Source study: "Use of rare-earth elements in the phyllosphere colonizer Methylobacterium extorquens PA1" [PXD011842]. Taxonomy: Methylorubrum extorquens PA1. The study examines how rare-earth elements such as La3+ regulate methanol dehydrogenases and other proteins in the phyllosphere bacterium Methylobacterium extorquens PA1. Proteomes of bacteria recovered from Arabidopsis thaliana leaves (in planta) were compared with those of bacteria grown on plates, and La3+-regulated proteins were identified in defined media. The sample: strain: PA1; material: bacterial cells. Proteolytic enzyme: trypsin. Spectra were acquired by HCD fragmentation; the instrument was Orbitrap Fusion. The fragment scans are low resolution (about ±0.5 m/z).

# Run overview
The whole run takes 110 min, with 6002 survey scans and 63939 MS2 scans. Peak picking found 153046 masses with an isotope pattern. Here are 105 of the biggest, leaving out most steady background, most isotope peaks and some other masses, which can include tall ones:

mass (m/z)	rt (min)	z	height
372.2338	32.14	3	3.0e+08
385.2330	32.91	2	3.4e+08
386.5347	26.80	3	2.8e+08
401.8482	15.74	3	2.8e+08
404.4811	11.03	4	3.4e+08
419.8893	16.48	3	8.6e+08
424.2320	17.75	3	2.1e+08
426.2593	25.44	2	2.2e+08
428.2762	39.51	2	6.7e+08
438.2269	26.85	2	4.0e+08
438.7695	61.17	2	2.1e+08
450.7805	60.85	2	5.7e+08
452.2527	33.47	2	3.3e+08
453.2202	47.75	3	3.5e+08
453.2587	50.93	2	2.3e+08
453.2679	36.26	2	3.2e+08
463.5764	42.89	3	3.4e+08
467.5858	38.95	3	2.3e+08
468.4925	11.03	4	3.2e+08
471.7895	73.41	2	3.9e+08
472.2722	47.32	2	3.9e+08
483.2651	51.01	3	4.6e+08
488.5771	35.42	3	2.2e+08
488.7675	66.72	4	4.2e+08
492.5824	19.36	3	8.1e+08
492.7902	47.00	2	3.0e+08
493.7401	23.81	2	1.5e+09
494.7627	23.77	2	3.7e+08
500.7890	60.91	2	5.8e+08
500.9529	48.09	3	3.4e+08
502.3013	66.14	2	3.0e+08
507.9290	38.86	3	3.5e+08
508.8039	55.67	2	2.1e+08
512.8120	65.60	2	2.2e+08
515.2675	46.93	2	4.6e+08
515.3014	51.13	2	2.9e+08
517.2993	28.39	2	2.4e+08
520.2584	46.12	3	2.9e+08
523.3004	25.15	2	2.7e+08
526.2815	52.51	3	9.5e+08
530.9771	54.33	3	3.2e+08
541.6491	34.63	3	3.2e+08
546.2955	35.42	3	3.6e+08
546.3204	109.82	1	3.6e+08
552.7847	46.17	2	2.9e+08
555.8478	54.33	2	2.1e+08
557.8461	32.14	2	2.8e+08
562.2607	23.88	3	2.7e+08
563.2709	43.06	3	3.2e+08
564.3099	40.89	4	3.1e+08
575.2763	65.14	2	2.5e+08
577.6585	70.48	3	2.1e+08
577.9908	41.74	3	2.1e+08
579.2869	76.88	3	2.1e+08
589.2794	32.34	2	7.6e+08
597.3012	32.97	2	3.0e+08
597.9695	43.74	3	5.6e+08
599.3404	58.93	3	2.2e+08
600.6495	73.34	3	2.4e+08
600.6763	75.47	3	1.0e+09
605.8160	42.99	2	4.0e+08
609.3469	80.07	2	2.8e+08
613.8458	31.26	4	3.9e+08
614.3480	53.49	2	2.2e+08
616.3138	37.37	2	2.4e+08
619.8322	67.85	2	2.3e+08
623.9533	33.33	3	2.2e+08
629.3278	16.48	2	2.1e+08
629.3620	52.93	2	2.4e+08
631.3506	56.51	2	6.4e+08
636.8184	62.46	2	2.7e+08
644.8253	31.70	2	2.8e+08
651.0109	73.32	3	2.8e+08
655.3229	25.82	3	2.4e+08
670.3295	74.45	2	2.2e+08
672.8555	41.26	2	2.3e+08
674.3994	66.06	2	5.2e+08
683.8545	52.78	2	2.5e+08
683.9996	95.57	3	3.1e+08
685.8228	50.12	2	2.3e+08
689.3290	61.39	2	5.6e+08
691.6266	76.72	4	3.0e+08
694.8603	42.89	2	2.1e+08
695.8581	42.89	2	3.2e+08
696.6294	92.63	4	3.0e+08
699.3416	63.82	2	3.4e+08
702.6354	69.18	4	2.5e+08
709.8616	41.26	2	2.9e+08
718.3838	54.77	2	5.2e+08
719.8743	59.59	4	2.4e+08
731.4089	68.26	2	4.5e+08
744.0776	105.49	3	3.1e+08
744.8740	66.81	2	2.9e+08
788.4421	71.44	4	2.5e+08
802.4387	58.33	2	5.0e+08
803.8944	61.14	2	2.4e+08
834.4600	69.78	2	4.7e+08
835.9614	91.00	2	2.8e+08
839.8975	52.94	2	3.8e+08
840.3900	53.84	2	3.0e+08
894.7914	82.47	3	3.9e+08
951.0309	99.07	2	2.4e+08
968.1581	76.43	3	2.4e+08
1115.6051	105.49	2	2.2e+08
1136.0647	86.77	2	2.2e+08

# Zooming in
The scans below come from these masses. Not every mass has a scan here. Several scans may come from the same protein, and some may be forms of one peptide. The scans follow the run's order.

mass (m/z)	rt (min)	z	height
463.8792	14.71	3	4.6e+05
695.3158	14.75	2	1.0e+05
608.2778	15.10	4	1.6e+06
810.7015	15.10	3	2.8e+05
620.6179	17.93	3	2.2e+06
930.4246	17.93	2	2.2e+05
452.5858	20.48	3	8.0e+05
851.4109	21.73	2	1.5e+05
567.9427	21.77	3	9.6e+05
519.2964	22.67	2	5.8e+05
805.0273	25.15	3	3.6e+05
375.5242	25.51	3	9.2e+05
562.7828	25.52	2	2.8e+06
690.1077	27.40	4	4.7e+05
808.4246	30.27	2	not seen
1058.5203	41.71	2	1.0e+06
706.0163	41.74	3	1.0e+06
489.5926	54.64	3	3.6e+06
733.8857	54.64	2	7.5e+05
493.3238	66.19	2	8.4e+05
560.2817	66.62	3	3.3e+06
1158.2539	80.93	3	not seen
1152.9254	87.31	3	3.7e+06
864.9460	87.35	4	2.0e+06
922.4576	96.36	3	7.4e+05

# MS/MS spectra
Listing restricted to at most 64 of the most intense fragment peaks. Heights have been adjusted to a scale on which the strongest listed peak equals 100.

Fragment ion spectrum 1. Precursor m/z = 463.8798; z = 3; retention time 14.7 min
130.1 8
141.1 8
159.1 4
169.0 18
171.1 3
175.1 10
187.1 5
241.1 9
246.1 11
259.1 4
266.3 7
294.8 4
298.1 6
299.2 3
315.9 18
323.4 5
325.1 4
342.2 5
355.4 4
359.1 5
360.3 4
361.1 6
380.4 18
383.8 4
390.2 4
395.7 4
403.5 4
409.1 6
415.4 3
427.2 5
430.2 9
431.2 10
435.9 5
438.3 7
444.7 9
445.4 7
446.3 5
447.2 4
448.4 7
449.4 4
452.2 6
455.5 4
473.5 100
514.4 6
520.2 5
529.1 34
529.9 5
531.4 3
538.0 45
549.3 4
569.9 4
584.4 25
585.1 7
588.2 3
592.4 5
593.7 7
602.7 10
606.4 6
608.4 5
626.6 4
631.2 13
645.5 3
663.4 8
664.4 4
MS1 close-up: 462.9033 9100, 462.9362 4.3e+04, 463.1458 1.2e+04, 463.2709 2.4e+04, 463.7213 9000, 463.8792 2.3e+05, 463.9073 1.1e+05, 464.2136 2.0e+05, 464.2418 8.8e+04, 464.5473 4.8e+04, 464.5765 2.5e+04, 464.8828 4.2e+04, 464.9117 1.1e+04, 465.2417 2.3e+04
Identified fragments:
473.5: y8 2+
538.0: y9 2+
380.4: y6 2+
169.0: b2-H2O
631.2: b6
602.7: y10 2+
175.1: y1
444.7: y7 2+
430.2: b8 2+
187.1: b2
Proposed sequence: EGEEGEEVARER
Probability: 0.99
Protein: Uncharacterized protein (TK0001_0356, A0A2N9AHW0, Methylorubrum extorquens)

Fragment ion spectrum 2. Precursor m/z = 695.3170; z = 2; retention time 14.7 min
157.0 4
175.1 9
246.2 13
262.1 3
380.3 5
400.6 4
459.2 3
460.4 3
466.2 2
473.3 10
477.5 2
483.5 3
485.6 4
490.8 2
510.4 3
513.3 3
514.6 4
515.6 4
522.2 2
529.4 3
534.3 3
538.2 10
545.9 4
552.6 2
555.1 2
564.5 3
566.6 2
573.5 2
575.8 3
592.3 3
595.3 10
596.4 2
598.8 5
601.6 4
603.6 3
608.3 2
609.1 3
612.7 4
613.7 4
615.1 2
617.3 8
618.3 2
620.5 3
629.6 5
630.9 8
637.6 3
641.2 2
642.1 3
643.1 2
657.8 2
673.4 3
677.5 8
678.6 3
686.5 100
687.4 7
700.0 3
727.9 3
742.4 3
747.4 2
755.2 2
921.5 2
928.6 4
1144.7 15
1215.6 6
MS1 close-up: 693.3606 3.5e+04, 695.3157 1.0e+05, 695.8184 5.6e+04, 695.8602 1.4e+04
Same neutral mass as scan 1, at another charge and at about the same time. The peaks in common include that scan's y1, y8 2+ and y9 2+.
Identified fragments:
686.5: precursor-H2O 2+
538.2: y9 2+
473.3: y8 2+
175.1: y1
630.9: y11 2+
1215.6: b11
157.0: y1-H2O
513.3: y4-H2O
Proposed sequence: EGEEGEEVARER
Probability: 0.90
Protein: Uncharacterized protein (TK0001_0356, A0A2N9AHW0, Methylorubrum extorquens)

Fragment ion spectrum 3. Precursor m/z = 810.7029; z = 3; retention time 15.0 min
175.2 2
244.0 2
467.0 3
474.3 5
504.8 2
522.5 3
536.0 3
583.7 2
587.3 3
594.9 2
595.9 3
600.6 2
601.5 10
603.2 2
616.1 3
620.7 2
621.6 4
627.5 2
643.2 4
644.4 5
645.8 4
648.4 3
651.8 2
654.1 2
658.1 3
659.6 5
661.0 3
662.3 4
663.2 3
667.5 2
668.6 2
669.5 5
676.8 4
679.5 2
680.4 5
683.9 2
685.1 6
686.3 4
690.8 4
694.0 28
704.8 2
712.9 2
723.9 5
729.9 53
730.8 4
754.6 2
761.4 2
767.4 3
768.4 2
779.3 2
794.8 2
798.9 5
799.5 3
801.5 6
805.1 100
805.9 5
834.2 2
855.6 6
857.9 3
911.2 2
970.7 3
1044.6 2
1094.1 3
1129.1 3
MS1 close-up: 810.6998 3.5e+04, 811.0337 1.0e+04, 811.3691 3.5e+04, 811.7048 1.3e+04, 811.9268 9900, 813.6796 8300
Identified fragments:
805.1: precursor-H2O 3+
729.9: y19 3+
694.0: y12 2+ or b12 2+
801.5: b7
474.3: y4
587.3: y10 2+
1094.1: y19 2+
244.0: b2
175.2: y1
Proposed sequence: QDFGQQPQDGRENQGRDNQGR
Probability: 0.90
Protein: DUF4167 domain-containing protein (KEC54_04780, A0AAX3WKI0, Methylorubrum extorquens)

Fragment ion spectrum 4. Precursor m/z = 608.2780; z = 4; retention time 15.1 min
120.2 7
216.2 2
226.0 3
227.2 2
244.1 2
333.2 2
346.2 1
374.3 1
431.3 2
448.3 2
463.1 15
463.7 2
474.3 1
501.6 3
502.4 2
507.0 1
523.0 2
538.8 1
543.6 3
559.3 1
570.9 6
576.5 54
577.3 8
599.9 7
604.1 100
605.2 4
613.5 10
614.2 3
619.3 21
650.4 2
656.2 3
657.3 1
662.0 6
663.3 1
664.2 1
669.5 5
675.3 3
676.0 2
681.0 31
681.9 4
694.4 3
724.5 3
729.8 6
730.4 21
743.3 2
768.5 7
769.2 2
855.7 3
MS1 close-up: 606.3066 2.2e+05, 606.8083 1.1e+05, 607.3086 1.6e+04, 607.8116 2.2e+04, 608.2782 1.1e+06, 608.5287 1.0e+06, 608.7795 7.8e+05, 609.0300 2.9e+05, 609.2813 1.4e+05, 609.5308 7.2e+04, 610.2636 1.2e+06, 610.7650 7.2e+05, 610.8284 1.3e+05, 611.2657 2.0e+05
Identified fragments:
604.1: precursor-H2O 4+
576.5: y15 3+
681.0: y18 3+
619.3: y16 3+
463.1: y12 3+
120.2: F immonium
226.0: b2-H2O
244.1: b2
448.3: b4
Proposed sequence: QDFGQQPQDGRENQGRDNQGR
Probability: 0.99
Protein: DUF4167 domain-containing protein (KEC54_04780, A0AAX3WKI0, Methylorubrum extorquens)

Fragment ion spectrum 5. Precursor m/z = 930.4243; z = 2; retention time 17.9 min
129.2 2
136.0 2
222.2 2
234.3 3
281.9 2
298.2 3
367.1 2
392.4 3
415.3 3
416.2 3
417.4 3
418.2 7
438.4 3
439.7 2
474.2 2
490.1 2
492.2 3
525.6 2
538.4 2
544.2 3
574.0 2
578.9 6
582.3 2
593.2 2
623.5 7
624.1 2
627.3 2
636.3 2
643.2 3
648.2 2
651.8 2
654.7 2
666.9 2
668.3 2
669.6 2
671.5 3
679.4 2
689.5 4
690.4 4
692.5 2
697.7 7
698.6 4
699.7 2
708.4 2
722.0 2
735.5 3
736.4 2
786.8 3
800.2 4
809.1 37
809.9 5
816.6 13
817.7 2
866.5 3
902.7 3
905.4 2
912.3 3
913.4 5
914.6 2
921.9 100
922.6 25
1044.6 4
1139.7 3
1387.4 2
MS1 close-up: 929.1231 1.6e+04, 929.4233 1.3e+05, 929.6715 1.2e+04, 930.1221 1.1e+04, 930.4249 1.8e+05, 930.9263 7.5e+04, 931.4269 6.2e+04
Identified fragments:
809.1: y14 2+
816.6: y7
578.9: y10 2+
913.4: y8-H2O
1044.6: b9
735.5: y13 2+
866.5: y15 2+
912.3: b8-NH3
817.7: y7 isotope
474.2: y4
Proposed sequence: QDFGQQPQDGRENQGR
Probability: 0.90
Protein: DUF4167 domain-containing protein (KEC54_04780, A0AAX3WKI0, Methylorubrum extorquens)

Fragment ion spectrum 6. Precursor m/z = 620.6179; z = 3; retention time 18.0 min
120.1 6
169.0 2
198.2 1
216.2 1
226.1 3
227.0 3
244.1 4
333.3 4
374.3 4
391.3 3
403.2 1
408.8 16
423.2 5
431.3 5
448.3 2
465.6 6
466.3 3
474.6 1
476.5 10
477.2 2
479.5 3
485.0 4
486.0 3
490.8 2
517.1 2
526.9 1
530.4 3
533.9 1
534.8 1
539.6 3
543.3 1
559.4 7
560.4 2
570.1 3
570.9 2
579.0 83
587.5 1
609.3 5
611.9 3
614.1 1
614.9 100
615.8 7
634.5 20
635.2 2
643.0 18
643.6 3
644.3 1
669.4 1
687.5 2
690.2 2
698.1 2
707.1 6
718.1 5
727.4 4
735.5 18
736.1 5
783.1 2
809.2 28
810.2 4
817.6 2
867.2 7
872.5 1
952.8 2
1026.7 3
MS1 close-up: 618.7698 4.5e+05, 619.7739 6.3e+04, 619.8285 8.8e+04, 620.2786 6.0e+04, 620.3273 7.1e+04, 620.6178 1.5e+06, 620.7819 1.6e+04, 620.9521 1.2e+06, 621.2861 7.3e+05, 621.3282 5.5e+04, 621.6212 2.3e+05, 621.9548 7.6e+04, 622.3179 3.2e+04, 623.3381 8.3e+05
Same neutral mass as scan 5, in a different charge state and at about the same time. Shared peaks include that scan's y10 2+, y13 2+ and y14 2+.
Identified fragments:
614.9: precursor-H2O 3+
579.0: y10 2+
809.2: y14 2+
735.5: y13 2+
643.0: y11 2+
408.8: y7 2+
120.1: F immonium
707.1: y12 2+
244.1: b2
530.4: y9 2+
226.1: b2-H2O
391.3: b3
Proposed sequence: QDFGQQPQDGRENQGR
Probability: 0.99
Protein: DUF4167 domain-containing protein (KEC54_04780, A0AAX3WKI0, Methylorubrum extorquens)

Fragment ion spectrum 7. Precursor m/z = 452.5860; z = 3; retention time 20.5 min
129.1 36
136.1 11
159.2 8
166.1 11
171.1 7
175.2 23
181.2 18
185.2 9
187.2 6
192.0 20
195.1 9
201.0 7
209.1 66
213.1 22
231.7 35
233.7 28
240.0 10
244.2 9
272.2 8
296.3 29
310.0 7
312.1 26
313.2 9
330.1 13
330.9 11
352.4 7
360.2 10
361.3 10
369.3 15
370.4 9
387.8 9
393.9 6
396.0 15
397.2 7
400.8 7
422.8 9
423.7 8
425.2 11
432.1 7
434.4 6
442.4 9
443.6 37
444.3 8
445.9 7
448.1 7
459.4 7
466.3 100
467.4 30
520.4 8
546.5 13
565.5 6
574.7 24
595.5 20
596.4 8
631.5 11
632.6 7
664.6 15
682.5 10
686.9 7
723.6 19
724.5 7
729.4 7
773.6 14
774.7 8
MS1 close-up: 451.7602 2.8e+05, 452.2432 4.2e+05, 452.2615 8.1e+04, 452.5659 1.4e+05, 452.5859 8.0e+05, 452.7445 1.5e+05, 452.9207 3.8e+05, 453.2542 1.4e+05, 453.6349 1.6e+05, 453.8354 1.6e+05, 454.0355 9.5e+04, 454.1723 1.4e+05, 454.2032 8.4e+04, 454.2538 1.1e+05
Identified fragments:
466.3: y4
209.1: b2
467.4: y4 isotope
233.7: y4 2+
574.7: y10 2+
175.2: y1
595.5: y5
723.6: y6
181.2: a2
369.3: y3
185.2: y3 2+
272.2: y2
520.4: b5
596.4: y5 isotope
459.4: y8-H2O 2+
445.9: b8 2+
724.5: y6 isotope
Proposed sequence: AHPDVLKEPPPR
Probability: 0.99
Protein: Uncharacterized protein (TK0001_0356, A0A2N9AHW0, Methylorubrum extorquens)

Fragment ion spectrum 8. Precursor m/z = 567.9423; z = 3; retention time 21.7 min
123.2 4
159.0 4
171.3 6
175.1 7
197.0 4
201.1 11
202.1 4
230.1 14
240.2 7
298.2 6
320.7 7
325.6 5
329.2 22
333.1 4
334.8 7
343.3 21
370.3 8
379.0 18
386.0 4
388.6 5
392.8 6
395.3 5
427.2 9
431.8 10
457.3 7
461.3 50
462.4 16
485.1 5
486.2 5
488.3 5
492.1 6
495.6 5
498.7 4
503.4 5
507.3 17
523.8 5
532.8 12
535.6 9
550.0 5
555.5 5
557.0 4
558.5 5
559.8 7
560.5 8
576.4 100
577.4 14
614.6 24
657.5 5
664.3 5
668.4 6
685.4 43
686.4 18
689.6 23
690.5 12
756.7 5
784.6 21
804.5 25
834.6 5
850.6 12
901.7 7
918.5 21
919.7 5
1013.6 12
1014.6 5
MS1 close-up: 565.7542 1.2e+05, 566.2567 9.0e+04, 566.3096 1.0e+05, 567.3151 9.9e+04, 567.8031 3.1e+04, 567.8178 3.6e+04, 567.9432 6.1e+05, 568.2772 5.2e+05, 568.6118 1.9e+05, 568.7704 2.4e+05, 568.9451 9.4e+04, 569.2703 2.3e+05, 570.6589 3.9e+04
Identified fragments:
576.4: y5
461.3: y4
685.4: b6
804.5: y7
689.6: y6
329.2: a3
343.3: b6 2+
784.6: b7
918.5: y8
686.4: b6 isotope
507.3: b9 2+
462.4: y4 isotope
577.4: y5 isotope
690.5: y6 isotope
1013.6: b9
201.1: b2
392.8: b7 2+
668.4: b6-NH3
1014.6: b9 isotope
657.5: a6
Proposed sequence: AEREQAVNDIDGTQR
Probability: 0.99
Protein: Uncharacterized protein (TK0001_0356, A0A2N9AHW0, Methylorubrum extorquens)

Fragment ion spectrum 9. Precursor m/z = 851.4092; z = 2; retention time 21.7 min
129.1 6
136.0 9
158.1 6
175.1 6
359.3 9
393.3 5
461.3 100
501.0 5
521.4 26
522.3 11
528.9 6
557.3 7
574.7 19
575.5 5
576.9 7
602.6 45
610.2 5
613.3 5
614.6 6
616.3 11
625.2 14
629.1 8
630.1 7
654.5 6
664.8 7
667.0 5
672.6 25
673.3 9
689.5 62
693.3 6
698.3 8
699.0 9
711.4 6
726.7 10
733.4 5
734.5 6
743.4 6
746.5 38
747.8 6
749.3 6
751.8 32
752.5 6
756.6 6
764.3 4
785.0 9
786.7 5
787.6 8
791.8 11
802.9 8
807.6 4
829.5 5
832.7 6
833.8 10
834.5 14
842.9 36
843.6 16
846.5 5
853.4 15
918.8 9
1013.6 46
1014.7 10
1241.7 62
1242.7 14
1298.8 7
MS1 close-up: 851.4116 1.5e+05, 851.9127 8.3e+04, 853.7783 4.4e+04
The same neutral mass as scan 8, in a different charge state and at about the same time. Recurring here: that scan's b9, y4, y6 and y8.
Identified fragments:
461.3: y4
689.5: y6
1241.7: b11
1013.6: b9
842.9: precursor-H2O 2+
751.8: y13 2+
672.6: y6-NH3
1242.7: b11 isotope
1014.7: b9 isotope
673.3: y12 2+
918.8: y8
787.6: y7-NH3
1298.8: b12
158.1: y1-NH3
614.6: b5
175.1: y1
Proposed sequence: AEREQAVNDIDGTQR
Probability: 0.98
Protein: Uncharacterized protein (TK0001_0356, A0A2N9AHW0, Methylorubrum extorquens)

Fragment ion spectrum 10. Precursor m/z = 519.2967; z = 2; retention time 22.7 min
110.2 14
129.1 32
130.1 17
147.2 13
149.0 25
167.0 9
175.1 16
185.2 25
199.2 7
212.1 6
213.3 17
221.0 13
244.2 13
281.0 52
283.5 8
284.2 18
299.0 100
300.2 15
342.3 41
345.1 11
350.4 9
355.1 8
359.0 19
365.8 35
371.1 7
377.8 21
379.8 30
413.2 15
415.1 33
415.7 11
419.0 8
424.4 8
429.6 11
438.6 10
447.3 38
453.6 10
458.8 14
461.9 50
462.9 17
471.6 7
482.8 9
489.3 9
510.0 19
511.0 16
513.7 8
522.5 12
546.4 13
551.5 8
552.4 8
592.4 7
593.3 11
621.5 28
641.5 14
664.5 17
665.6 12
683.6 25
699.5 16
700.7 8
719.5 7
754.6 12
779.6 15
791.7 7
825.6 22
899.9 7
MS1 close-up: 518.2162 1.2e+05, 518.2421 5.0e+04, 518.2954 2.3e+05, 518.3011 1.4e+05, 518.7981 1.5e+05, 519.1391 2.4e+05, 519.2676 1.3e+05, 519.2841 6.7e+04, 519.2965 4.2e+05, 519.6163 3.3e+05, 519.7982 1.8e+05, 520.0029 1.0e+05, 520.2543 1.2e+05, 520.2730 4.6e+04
Identified fragments:
342.3: y5 2+
621.5: b6
185.2: a2
683.6: y5
825.6: y7
377.8: y6 2+
284.2: b3
213.3: b2
175.1: y1
110.2: H immonium
754.6: y6
Proposed sequence: LVAAEHNKR
Probability: 0.95
Protein: non-specific serine/threonine protein kinase (TK0001_5834, A0A2N9AYJ3, Methylorubrum extorquens)

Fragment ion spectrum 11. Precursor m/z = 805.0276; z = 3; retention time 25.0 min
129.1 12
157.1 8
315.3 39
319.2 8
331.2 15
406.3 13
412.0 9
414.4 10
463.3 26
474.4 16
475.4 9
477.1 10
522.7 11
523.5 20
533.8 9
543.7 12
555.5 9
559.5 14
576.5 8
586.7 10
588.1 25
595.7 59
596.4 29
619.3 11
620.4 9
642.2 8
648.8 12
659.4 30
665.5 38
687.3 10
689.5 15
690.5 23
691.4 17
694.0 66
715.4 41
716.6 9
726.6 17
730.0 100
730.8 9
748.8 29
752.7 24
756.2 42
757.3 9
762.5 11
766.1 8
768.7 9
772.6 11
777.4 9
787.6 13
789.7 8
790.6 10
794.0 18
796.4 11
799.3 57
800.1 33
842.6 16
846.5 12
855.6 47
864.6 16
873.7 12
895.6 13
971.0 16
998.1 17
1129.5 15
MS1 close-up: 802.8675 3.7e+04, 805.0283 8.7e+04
Identified fragments:
730.0: y19 3+
694.0: y12 2+
799.3: precursor-H2O 3+
665.5: y11 2+
474.4: y4
522.7: y9 2+
687.3: b6
533.8: b10-H2O 2+
157.1: y1-H2O
576.5: y15 3+
Proposed sequence: [-17.0265]-QDFGQQPQDGRENQGRDNQGR
Probability: 0.90
Protein: DUF4167 domain-containing protein (KEC54_04780, A0AAX3WKI0, Methylorubrum extorquens)

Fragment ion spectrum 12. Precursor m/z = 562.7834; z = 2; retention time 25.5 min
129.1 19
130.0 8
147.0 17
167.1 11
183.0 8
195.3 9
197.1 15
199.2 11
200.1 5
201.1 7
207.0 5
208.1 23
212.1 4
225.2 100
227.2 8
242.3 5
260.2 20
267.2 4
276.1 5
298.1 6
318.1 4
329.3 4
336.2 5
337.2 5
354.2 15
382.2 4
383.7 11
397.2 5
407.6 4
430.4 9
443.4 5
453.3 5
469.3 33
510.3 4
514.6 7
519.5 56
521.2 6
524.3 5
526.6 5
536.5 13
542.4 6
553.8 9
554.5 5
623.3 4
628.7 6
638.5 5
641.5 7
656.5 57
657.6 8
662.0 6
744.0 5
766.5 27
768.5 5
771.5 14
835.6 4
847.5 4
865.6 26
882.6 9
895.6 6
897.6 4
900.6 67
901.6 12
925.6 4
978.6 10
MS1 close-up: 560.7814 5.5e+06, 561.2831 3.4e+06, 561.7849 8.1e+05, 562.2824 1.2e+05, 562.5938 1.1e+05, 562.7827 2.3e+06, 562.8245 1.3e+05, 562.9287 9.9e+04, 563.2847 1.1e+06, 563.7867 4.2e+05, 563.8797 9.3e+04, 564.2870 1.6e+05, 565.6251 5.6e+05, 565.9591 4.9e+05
Identified fragments:
225.2: b2
900.6: y8
656.5: y6
519.5: y9 2+
469.3: b4
766.5: b7
865.6: b8
260.2: y2
129.1: y1-H2O
147.0: y1
354.2: b3
197.1: a2
771.5: y7
901.6: y8 isotope
383.7: b7 2+
978.6: b9
430.4: y4
553.8: precursor-H2O 2+
882.6: y8-H2O
657.6: y6 isotope
542.4: y5-NH3
336.2: b3-H2O
242.3: y2-H2O
638.5: y6-H2O
847.5: b8-H2O
Proposed sequence: SHEDPEAVLK
Probability: 0.99
Protein: Diacylglycerol kinase (dmrA, A0A1S1P1D0, Methylorubrum extorquens)

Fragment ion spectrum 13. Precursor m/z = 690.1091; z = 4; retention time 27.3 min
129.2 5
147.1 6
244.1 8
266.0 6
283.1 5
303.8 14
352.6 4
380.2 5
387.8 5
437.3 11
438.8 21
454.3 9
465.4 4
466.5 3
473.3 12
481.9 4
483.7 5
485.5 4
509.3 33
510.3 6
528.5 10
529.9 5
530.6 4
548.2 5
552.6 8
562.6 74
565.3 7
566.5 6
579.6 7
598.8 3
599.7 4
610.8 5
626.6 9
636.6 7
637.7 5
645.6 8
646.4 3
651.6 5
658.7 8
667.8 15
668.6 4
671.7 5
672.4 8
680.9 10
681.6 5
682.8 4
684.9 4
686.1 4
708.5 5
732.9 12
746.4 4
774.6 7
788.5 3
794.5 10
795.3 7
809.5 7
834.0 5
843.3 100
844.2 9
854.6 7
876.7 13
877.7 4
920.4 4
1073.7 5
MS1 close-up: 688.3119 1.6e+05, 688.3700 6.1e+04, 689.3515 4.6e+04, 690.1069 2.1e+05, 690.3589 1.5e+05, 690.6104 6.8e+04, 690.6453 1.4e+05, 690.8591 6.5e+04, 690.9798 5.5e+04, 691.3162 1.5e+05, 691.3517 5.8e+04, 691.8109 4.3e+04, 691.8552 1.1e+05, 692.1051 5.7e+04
Identified fragments:
843.3: y18 2+
562.6: y18 3+
509.3: b5
438.8: y9 2+
303.8: b6 2+
876.7: y9
473.3: b10 2+
528.5: b11-H2O 2+
794.5: y17 2+
244.1: y2
147.1: y1
510.3: b5 isotope
1073.7: b11
129.2: y1-H2O
708.5: y7
877.7: y9 isotope
Proposed sequence: HQTAAPPANGQPPATDGQAAPAPKPAAPK
Probability: 0.99
Protein: Uncharacterized protein (TK0001_0356, A0A2N9AHW0, Methylorubrum extorquens)

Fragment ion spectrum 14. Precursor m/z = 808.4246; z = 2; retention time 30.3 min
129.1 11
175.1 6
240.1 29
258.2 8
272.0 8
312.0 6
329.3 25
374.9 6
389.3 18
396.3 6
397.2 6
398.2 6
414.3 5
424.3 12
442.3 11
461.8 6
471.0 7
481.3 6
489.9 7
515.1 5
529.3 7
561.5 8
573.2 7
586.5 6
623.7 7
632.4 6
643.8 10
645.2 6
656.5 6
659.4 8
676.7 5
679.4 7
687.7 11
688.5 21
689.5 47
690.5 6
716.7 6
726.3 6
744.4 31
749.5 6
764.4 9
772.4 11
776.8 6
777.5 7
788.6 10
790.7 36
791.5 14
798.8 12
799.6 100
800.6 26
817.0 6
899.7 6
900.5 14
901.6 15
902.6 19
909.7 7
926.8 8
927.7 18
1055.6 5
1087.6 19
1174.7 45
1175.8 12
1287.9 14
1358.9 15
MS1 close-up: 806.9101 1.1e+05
Identified fragments:
799.6: precursor-H2O 2+
689.5: y7
1174.7: y12
329.3: b3
1087.6: y11
902.6: y9
927.7: b9
389.3: y3
1358.9: y14
1287.9: y13
1175.8: y12 isotope
424.3: b4-H2O
442.3: b4
788.6: y8
258.2: b2
561.5: y5
909.7: b9-H2O
529.3: b5
586.5: b6
632.4: y6
899.7: a9
175.1: y1
690.5: y7 isotope
414.3: a4
1055.6: b11
Proposed sequence: EKAISGQNVGAGDLTR
Probability: 0.99
Protein: Uncharacterized protein (TK0001_0356, A0A2N9AHW0, Methylorubrum extorquens)

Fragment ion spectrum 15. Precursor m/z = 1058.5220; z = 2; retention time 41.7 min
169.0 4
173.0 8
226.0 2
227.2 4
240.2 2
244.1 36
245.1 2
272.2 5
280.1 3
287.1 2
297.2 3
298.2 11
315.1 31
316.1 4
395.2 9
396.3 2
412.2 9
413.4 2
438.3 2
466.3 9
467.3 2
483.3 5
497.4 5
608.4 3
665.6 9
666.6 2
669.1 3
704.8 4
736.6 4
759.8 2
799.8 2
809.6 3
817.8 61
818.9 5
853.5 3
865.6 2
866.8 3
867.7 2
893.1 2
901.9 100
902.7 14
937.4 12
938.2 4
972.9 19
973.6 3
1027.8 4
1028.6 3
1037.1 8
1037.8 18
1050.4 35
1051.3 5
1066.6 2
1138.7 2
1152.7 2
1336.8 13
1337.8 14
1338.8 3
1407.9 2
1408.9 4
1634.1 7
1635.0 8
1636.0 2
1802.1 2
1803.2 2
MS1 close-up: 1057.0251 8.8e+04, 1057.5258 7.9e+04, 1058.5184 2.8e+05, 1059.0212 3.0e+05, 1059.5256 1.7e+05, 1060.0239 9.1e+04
Identified fragments:
901.9: y18 2+
817.8: y16 2+
244.1: b2
1050.4: precursor-NH3 2+
315.1: b3
972.9: y20 2+
1336.8: y13
937.4: y19 2+
298.2: b3-NH3
466.3: b5-NH3
412.2: b4
665.6: y6
395.2: b4-NH3
1635.0: y16 isotope
173.0: b1
1634.1: y16
497.4: y4
272.2: y2
483.3: b5
227.2: b2-NH3
736.6: y7
669.1: y13 2+
297.2: b3-H2O
666.6: y6 isotope
226.0: b2-H2O
1407.9: y14
1803.2: y18 isotope
467.3: b5-NH3 isotope
1802.1: y18
1152.7: y11
287.1: a3
396.3: b4-NH3 isotope
865.6: y8
Proposed sequence: [+43.0058]-EAAPAPEAPSSAEEAPAPKPR
Probability: 0.90
Protein: DUF4167 domain-containing protein (KEC54_04780, A0AAX3WKI0, Methylorubrum extorquens)

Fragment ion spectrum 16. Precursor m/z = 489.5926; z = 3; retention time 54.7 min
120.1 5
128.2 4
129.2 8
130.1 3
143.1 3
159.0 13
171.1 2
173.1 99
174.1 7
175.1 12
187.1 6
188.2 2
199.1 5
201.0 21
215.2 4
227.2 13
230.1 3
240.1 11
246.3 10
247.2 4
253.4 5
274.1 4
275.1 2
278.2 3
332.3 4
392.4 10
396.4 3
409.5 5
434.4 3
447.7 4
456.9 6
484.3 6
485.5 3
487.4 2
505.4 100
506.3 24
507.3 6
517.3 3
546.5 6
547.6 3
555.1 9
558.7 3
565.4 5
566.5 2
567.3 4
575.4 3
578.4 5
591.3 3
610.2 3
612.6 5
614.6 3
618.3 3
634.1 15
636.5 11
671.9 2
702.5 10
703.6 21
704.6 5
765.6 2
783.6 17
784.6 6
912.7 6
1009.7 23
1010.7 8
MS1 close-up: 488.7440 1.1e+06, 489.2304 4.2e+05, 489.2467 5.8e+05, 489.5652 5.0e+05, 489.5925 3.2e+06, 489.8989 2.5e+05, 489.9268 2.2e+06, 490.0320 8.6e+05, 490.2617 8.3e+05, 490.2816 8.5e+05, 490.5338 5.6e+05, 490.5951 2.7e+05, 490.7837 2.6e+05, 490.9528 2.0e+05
Identified fragments:
505.4: y8 2+
173.1: a2
1009.7: y8
201.0: b2 or y3-H2O 2+
783.6: y6
634.1: y11 2+
175.1: y1
636.5: y5
392.4: y6 2+
555.1: y9 2+
1010.7: y8 isotope
784.6: y6 isotope
912.7: y7
456.9: y7 2+
565.4: y4
120.1: F immonium
566.5: y4 isotope
Proposed sequence: TVASVPEFAFKDR
Probability: 0.99
Protein: Diacylglycerol kinase (dmrA, A0A1S1P1D0, Methylorubrum extorquens)

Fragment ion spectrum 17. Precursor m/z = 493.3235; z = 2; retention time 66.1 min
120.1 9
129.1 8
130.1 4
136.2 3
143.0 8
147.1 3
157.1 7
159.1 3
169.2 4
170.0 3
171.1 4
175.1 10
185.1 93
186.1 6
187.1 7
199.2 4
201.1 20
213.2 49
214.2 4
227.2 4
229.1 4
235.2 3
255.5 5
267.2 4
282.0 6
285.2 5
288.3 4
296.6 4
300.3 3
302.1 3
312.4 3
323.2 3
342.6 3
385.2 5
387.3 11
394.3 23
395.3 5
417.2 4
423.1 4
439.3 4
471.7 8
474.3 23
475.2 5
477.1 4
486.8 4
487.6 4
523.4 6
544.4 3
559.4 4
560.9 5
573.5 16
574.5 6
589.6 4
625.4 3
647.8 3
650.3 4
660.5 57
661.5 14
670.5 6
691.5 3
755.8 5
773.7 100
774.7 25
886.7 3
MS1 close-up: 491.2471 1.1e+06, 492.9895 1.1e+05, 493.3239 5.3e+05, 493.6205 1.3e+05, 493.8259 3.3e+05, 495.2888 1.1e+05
Identified fragments:
773.7: y7
185.1: a2
660.5: y6
213.2: b2
774.7: y7 isotope
474.3: y4
573.5: y5
661.5: y6 isotope
387.3: y3
175.1: y1
574.5: y5 isotope
475.2: y4 isotope
288.3: y2
886.7: y8
Proposed sequence: VILSVSVLR
Probability: 0.99
Protein: Uncharacterized protein (TK0001_0356, A0A2N9AHW0, Methylorubrum extorquens)

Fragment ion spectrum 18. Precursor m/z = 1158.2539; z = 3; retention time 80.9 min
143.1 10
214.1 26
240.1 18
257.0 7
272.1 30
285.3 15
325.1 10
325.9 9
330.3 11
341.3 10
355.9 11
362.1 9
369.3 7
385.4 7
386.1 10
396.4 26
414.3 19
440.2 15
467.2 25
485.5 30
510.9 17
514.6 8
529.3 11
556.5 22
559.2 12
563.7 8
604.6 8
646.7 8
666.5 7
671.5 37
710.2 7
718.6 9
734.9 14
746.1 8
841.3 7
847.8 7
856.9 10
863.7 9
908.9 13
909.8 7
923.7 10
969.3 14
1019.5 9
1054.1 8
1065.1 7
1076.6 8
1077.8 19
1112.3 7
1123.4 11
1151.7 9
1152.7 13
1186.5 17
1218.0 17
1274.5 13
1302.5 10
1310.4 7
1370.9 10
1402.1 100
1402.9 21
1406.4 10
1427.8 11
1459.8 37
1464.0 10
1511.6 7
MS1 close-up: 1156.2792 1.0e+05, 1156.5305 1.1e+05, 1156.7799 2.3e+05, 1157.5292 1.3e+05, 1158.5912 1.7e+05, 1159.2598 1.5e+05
Identified fragments:
1402.1: y27 2+
671.5: b8
485.5: b6
396.4: b5-H2O
214.1: b3
556.5: b7
414.3: b5
1218.0: y23 2+
510.9: y10 2+
285.3: b4
1152.7: precursor-H2O 3+
1274.5: y24 2+
923.7: y9
143.1: b2
604.6: b14 2+
Proposed sequence: AAAAEAADPSALPAFLM[+15.9949]TATRNPTPPPSPEAPVAR
Probability: 0.90
Protein: DUF4167 domain-containing protein (KEC54_04780, A0AAX3WKI0, Methylorubrum extorquens)

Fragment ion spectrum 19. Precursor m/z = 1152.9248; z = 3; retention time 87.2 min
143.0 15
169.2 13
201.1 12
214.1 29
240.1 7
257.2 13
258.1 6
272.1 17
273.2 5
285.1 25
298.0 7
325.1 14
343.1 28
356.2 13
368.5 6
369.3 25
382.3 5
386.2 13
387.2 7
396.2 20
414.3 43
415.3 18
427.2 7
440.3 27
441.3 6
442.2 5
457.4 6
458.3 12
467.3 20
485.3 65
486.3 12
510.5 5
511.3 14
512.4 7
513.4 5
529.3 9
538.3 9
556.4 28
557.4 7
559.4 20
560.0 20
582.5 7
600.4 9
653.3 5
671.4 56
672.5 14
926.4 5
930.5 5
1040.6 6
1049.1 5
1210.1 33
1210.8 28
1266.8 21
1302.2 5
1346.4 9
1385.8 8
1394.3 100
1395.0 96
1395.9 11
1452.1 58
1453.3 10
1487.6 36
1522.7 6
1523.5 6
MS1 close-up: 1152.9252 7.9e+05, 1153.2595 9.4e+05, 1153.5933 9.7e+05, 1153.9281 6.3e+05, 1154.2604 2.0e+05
Against scan 18, the neutral mass is about 15.99 Da lighter. Recurring here: scan 18's b2, b3, b4, b5, b6, b7 and b8. Shifted by that mass, divided by the ion's charge: that scan's y23 2+ to 1210.1.
Identified fragments:
485.3: b6
671.4: b8
414.3: b5
1210.1: y23 2+
214.1: b3
556.4: b7
285.1: b4
396.2: b5-H2O
467.3: b6-H2O
559.4: y11 2+
143.0: b2
672.5: b8 isotope
257.2: y5 2+ or a4
386.2: a5
486.3: b6 isotope
538.3: b7-H2O
557.4: b7 isotope
1522.7: y30 2+
930.5: y18 2+
653.3: b8-H2O
926.4: b11
Proposed sequence: AAAAEAADPSALPAFLMTATRNPTPPPSPEAPVAR
Probability: 0.90
Protein: DUF4167 domain-containing protein (KEC54_04780, A0AAX3WKI0, Methylorubrum extorquens)

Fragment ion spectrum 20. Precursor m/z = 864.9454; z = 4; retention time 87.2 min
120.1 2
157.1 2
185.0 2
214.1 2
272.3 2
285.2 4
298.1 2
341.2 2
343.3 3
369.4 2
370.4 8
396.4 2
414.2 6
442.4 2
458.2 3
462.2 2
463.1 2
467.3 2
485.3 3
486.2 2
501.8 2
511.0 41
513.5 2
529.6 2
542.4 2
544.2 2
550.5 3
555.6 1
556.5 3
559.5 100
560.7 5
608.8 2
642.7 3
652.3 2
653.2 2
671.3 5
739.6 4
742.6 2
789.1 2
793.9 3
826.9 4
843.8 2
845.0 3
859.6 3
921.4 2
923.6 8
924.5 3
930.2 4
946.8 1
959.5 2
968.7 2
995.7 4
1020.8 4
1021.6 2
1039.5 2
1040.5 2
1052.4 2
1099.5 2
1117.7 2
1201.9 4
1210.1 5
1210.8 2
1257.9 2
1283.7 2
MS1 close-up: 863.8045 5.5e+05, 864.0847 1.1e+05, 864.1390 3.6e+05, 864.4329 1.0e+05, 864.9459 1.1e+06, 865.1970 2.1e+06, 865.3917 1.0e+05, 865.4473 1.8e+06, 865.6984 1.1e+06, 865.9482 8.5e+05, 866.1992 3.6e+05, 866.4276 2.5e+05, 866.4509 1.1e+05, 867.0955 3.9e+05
Same neutral mass as scan 19, in a different charge state and at about the same time. The peaks in common include that scan's b3, b4, b5, b6, b7, b8, y11 2+ and y18 2+.
Identified fragments:
559.5: y11 2+
511.0: y10 2+
923.6: y9
370.4: y7 2+
414.2: b5
671.3: b8
739.6: y7
995.7: y19 2+
1020.8: y10
285.2: b4
930.2: y18 2+
556.5: b7
924.5: y9 isotope
485.3: b6
214.1: b3
1117.7: y11
1039.5: b12
1040.5: b12 isotope
Proposed sequence: AAAAEAADPSALPAFLMTATRNPTPPPSPEAPVAR
Probability: 0.99
Protein: DUF4167 domain-containing protein (KEC54_04780, A0AAX3WKI0, Methylorubrum extorquens)

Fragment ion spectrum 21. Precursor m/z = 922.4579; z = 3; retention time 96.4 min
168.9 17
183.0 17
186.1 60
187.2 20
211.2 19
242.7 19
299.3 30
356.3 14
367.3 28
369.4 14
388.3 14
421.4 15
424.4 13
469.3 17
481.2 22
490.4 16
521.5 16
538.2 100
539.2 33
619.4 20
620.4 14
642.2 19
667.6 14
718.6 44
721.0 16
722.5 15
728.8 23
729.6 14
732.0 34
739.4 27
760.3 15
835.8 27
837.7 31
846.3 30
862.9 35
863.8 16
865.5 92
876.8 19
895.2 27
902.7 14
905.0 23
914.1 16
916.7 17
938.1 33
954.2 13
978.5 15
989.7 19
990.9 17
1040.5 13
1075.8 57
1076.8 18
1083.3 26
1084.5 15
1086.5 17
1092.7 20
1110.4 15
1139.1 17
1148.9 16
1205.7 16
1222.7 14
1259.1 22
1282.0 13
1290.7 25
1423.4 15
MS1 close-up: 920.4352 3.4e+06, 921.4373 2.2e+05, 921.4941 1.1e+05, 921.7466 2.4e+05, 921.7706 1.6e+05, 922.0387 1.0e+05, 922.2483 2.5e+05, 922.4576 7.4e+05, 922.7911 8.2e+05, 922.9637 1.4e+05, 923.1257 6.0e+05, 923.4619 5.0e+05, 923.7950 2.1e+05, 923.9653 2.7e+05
Identified fragments:
865.5: y7
186.1: b2
1075.8: y9
718.6: y6
732.0: y13 2+
938.1: y16 2+
846.3: b16 2+
299.3: b3
1290.7: y23 2+
619.4: y5
1076.8: y9 isotope
916.7: precursor-H2O 3+
469.3: b5
490.4: y4
1205.7: y21 2+
978.5: y8
356.3: b4
Proposed sequence: GQLGLN[+0.9840]GHLPWEGNTDPLFVEDVTR
Probability: 0.80
Not ruled out: GQLGLNGHLPWEGN[+0.9840]TDPLFVEDVTR, 0.10
The peaks do not settle the modification site.
Protein: Diacylglycerol kinase (dmrA, A0A1S1P1D0, Methylorubrum extorquens)

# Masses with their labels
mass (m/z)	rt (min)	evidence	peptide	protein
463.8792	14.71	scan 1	EGEEGEEVARER	Uncharacterized protein (A0A2N9AHW0)
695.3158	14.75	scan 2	EGEEGEEVARER	Uncharacterized protein (A0A2N9AHW0)
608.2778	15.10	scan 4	QDFGQQPQDGRENQGRDNQGR	DUF4167 domain-containing protein (A0AAX3WKI0)
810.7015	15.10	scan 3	QDFGQQPQDGRENQGRDNQGR	DUF4167 domain-containing protein (A0AAX3WKI0)
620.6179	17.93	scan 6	QDFGQQPQDGRENQGR	DUF4167 domain-containing protein (A0AAX3WKI0)
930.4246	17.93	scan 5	QDFGQQPQDGRENQGR	DUF4167 domain-containing protein (A0AAX3WKI0)
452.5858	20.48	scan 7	AHPDVLKEPPPR	Uncharacterized protein (A0A2N9AHW0)
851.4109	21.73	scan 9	AEREQAVNDIDGTQR	Uncharacterized protein (A0A2N9AHW0)
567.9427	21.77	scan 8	AEREQAVNDIDGTQR	Uncharacterized protein (A0A2N9AHW0)
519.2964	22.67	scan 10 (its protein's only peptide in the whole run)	LVAAEHNKR	non-specific serine/threonine protein kinase (A0A2N9AYJ3) (rests on one peptide)
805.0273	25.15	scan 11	[-17.0265]-QDFGQQPQDGRENQGRDNQGR	DUF4167 domain-containing protein (A0AAX3WKI0)
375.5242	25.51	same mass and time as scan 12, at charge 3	SHEDPEAVLK	dmrA
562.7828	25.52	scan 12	SHEDPEAVLK	dmrA
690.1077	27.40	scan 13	HQTAAPPANGQPPATDGQAAPAPKPAAPK	Uncharacterized protein (A0A2N9AHW0)
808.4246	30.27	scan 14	EKAISGQNVGAGDLTR	Uncharacterized protein (A0A2N9AHW0)
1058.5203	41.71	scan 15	[+43.0058]-EAAPAPEAPSSAEEAPAPKPR	DUF4167 domain-containing protein (A0AAX3WKI0)
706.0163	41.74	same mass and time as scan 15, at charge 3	[+43.0058]-EAAPAPEAPSSAEEAPAPKPR	DUF4167 domain-containing protein (A0AAX3WKI0)
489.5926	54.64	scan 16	TVASVPEFAFKDR	dmrA
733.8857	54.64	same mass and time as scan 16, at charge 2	TVASVPEFAFKDR	dmrA
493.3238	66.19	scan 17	VILSVSVLR	Uncharacterized protein (A0A2N9AHW0)
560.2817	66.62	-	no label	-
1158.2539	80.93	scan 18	AAAAEAADPSALPAFLM[+15.9949]TATRNPTPPPSPEAPVAR	DUF4167 domain-containing protein (A0AAX3WKI0)
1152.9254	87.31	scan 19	AAAAEAADPSALPAFLMTATRNPTPPPSPEAPVAR	DUF4167 domain-containing protein (A0AAX3WKI0)
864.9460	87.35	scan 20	AAAAEAADPSALPAFLMTATRNPTPPPSPEAPVAR	DUF4167 domain-containing protein (A0AAX3WKI0)
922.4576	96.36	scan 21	GQLGLN[+0.9840]GHLPWEGNTDPLFVEDVTR (site uncertain)	dmrA

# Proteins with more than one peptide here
- Scans 1, 2, 7, 8, 9, 13, 14 and 17: 6 peptides of Uncharacterized protein (TK0001_0356, A0A2N9AHW0, Methylorubrum extorquens). These scans cover residues 55-83, 108-123, 162-188, 753-761 and 778-789 of its 909 residues.
- Scans 3, 4, 5, 6, 11, 15, 18, 19 and 20: 4 peptides of DUF4167 domain-containing protein (KEC54_04780, A0AAX3WKI0, Methylorubrum extorquens). These scans cover residues 231-251, 338-372 and 379-399 of its 424 residues.
- Scans 12, 16 and 21: 3 peptides of Diacylglycerol kinase (dmrA, A0A1S1P1D0, Methylorubrum extorquens). These scans cover residues 14-38, 54-66 and 73-82 of its 135 residues.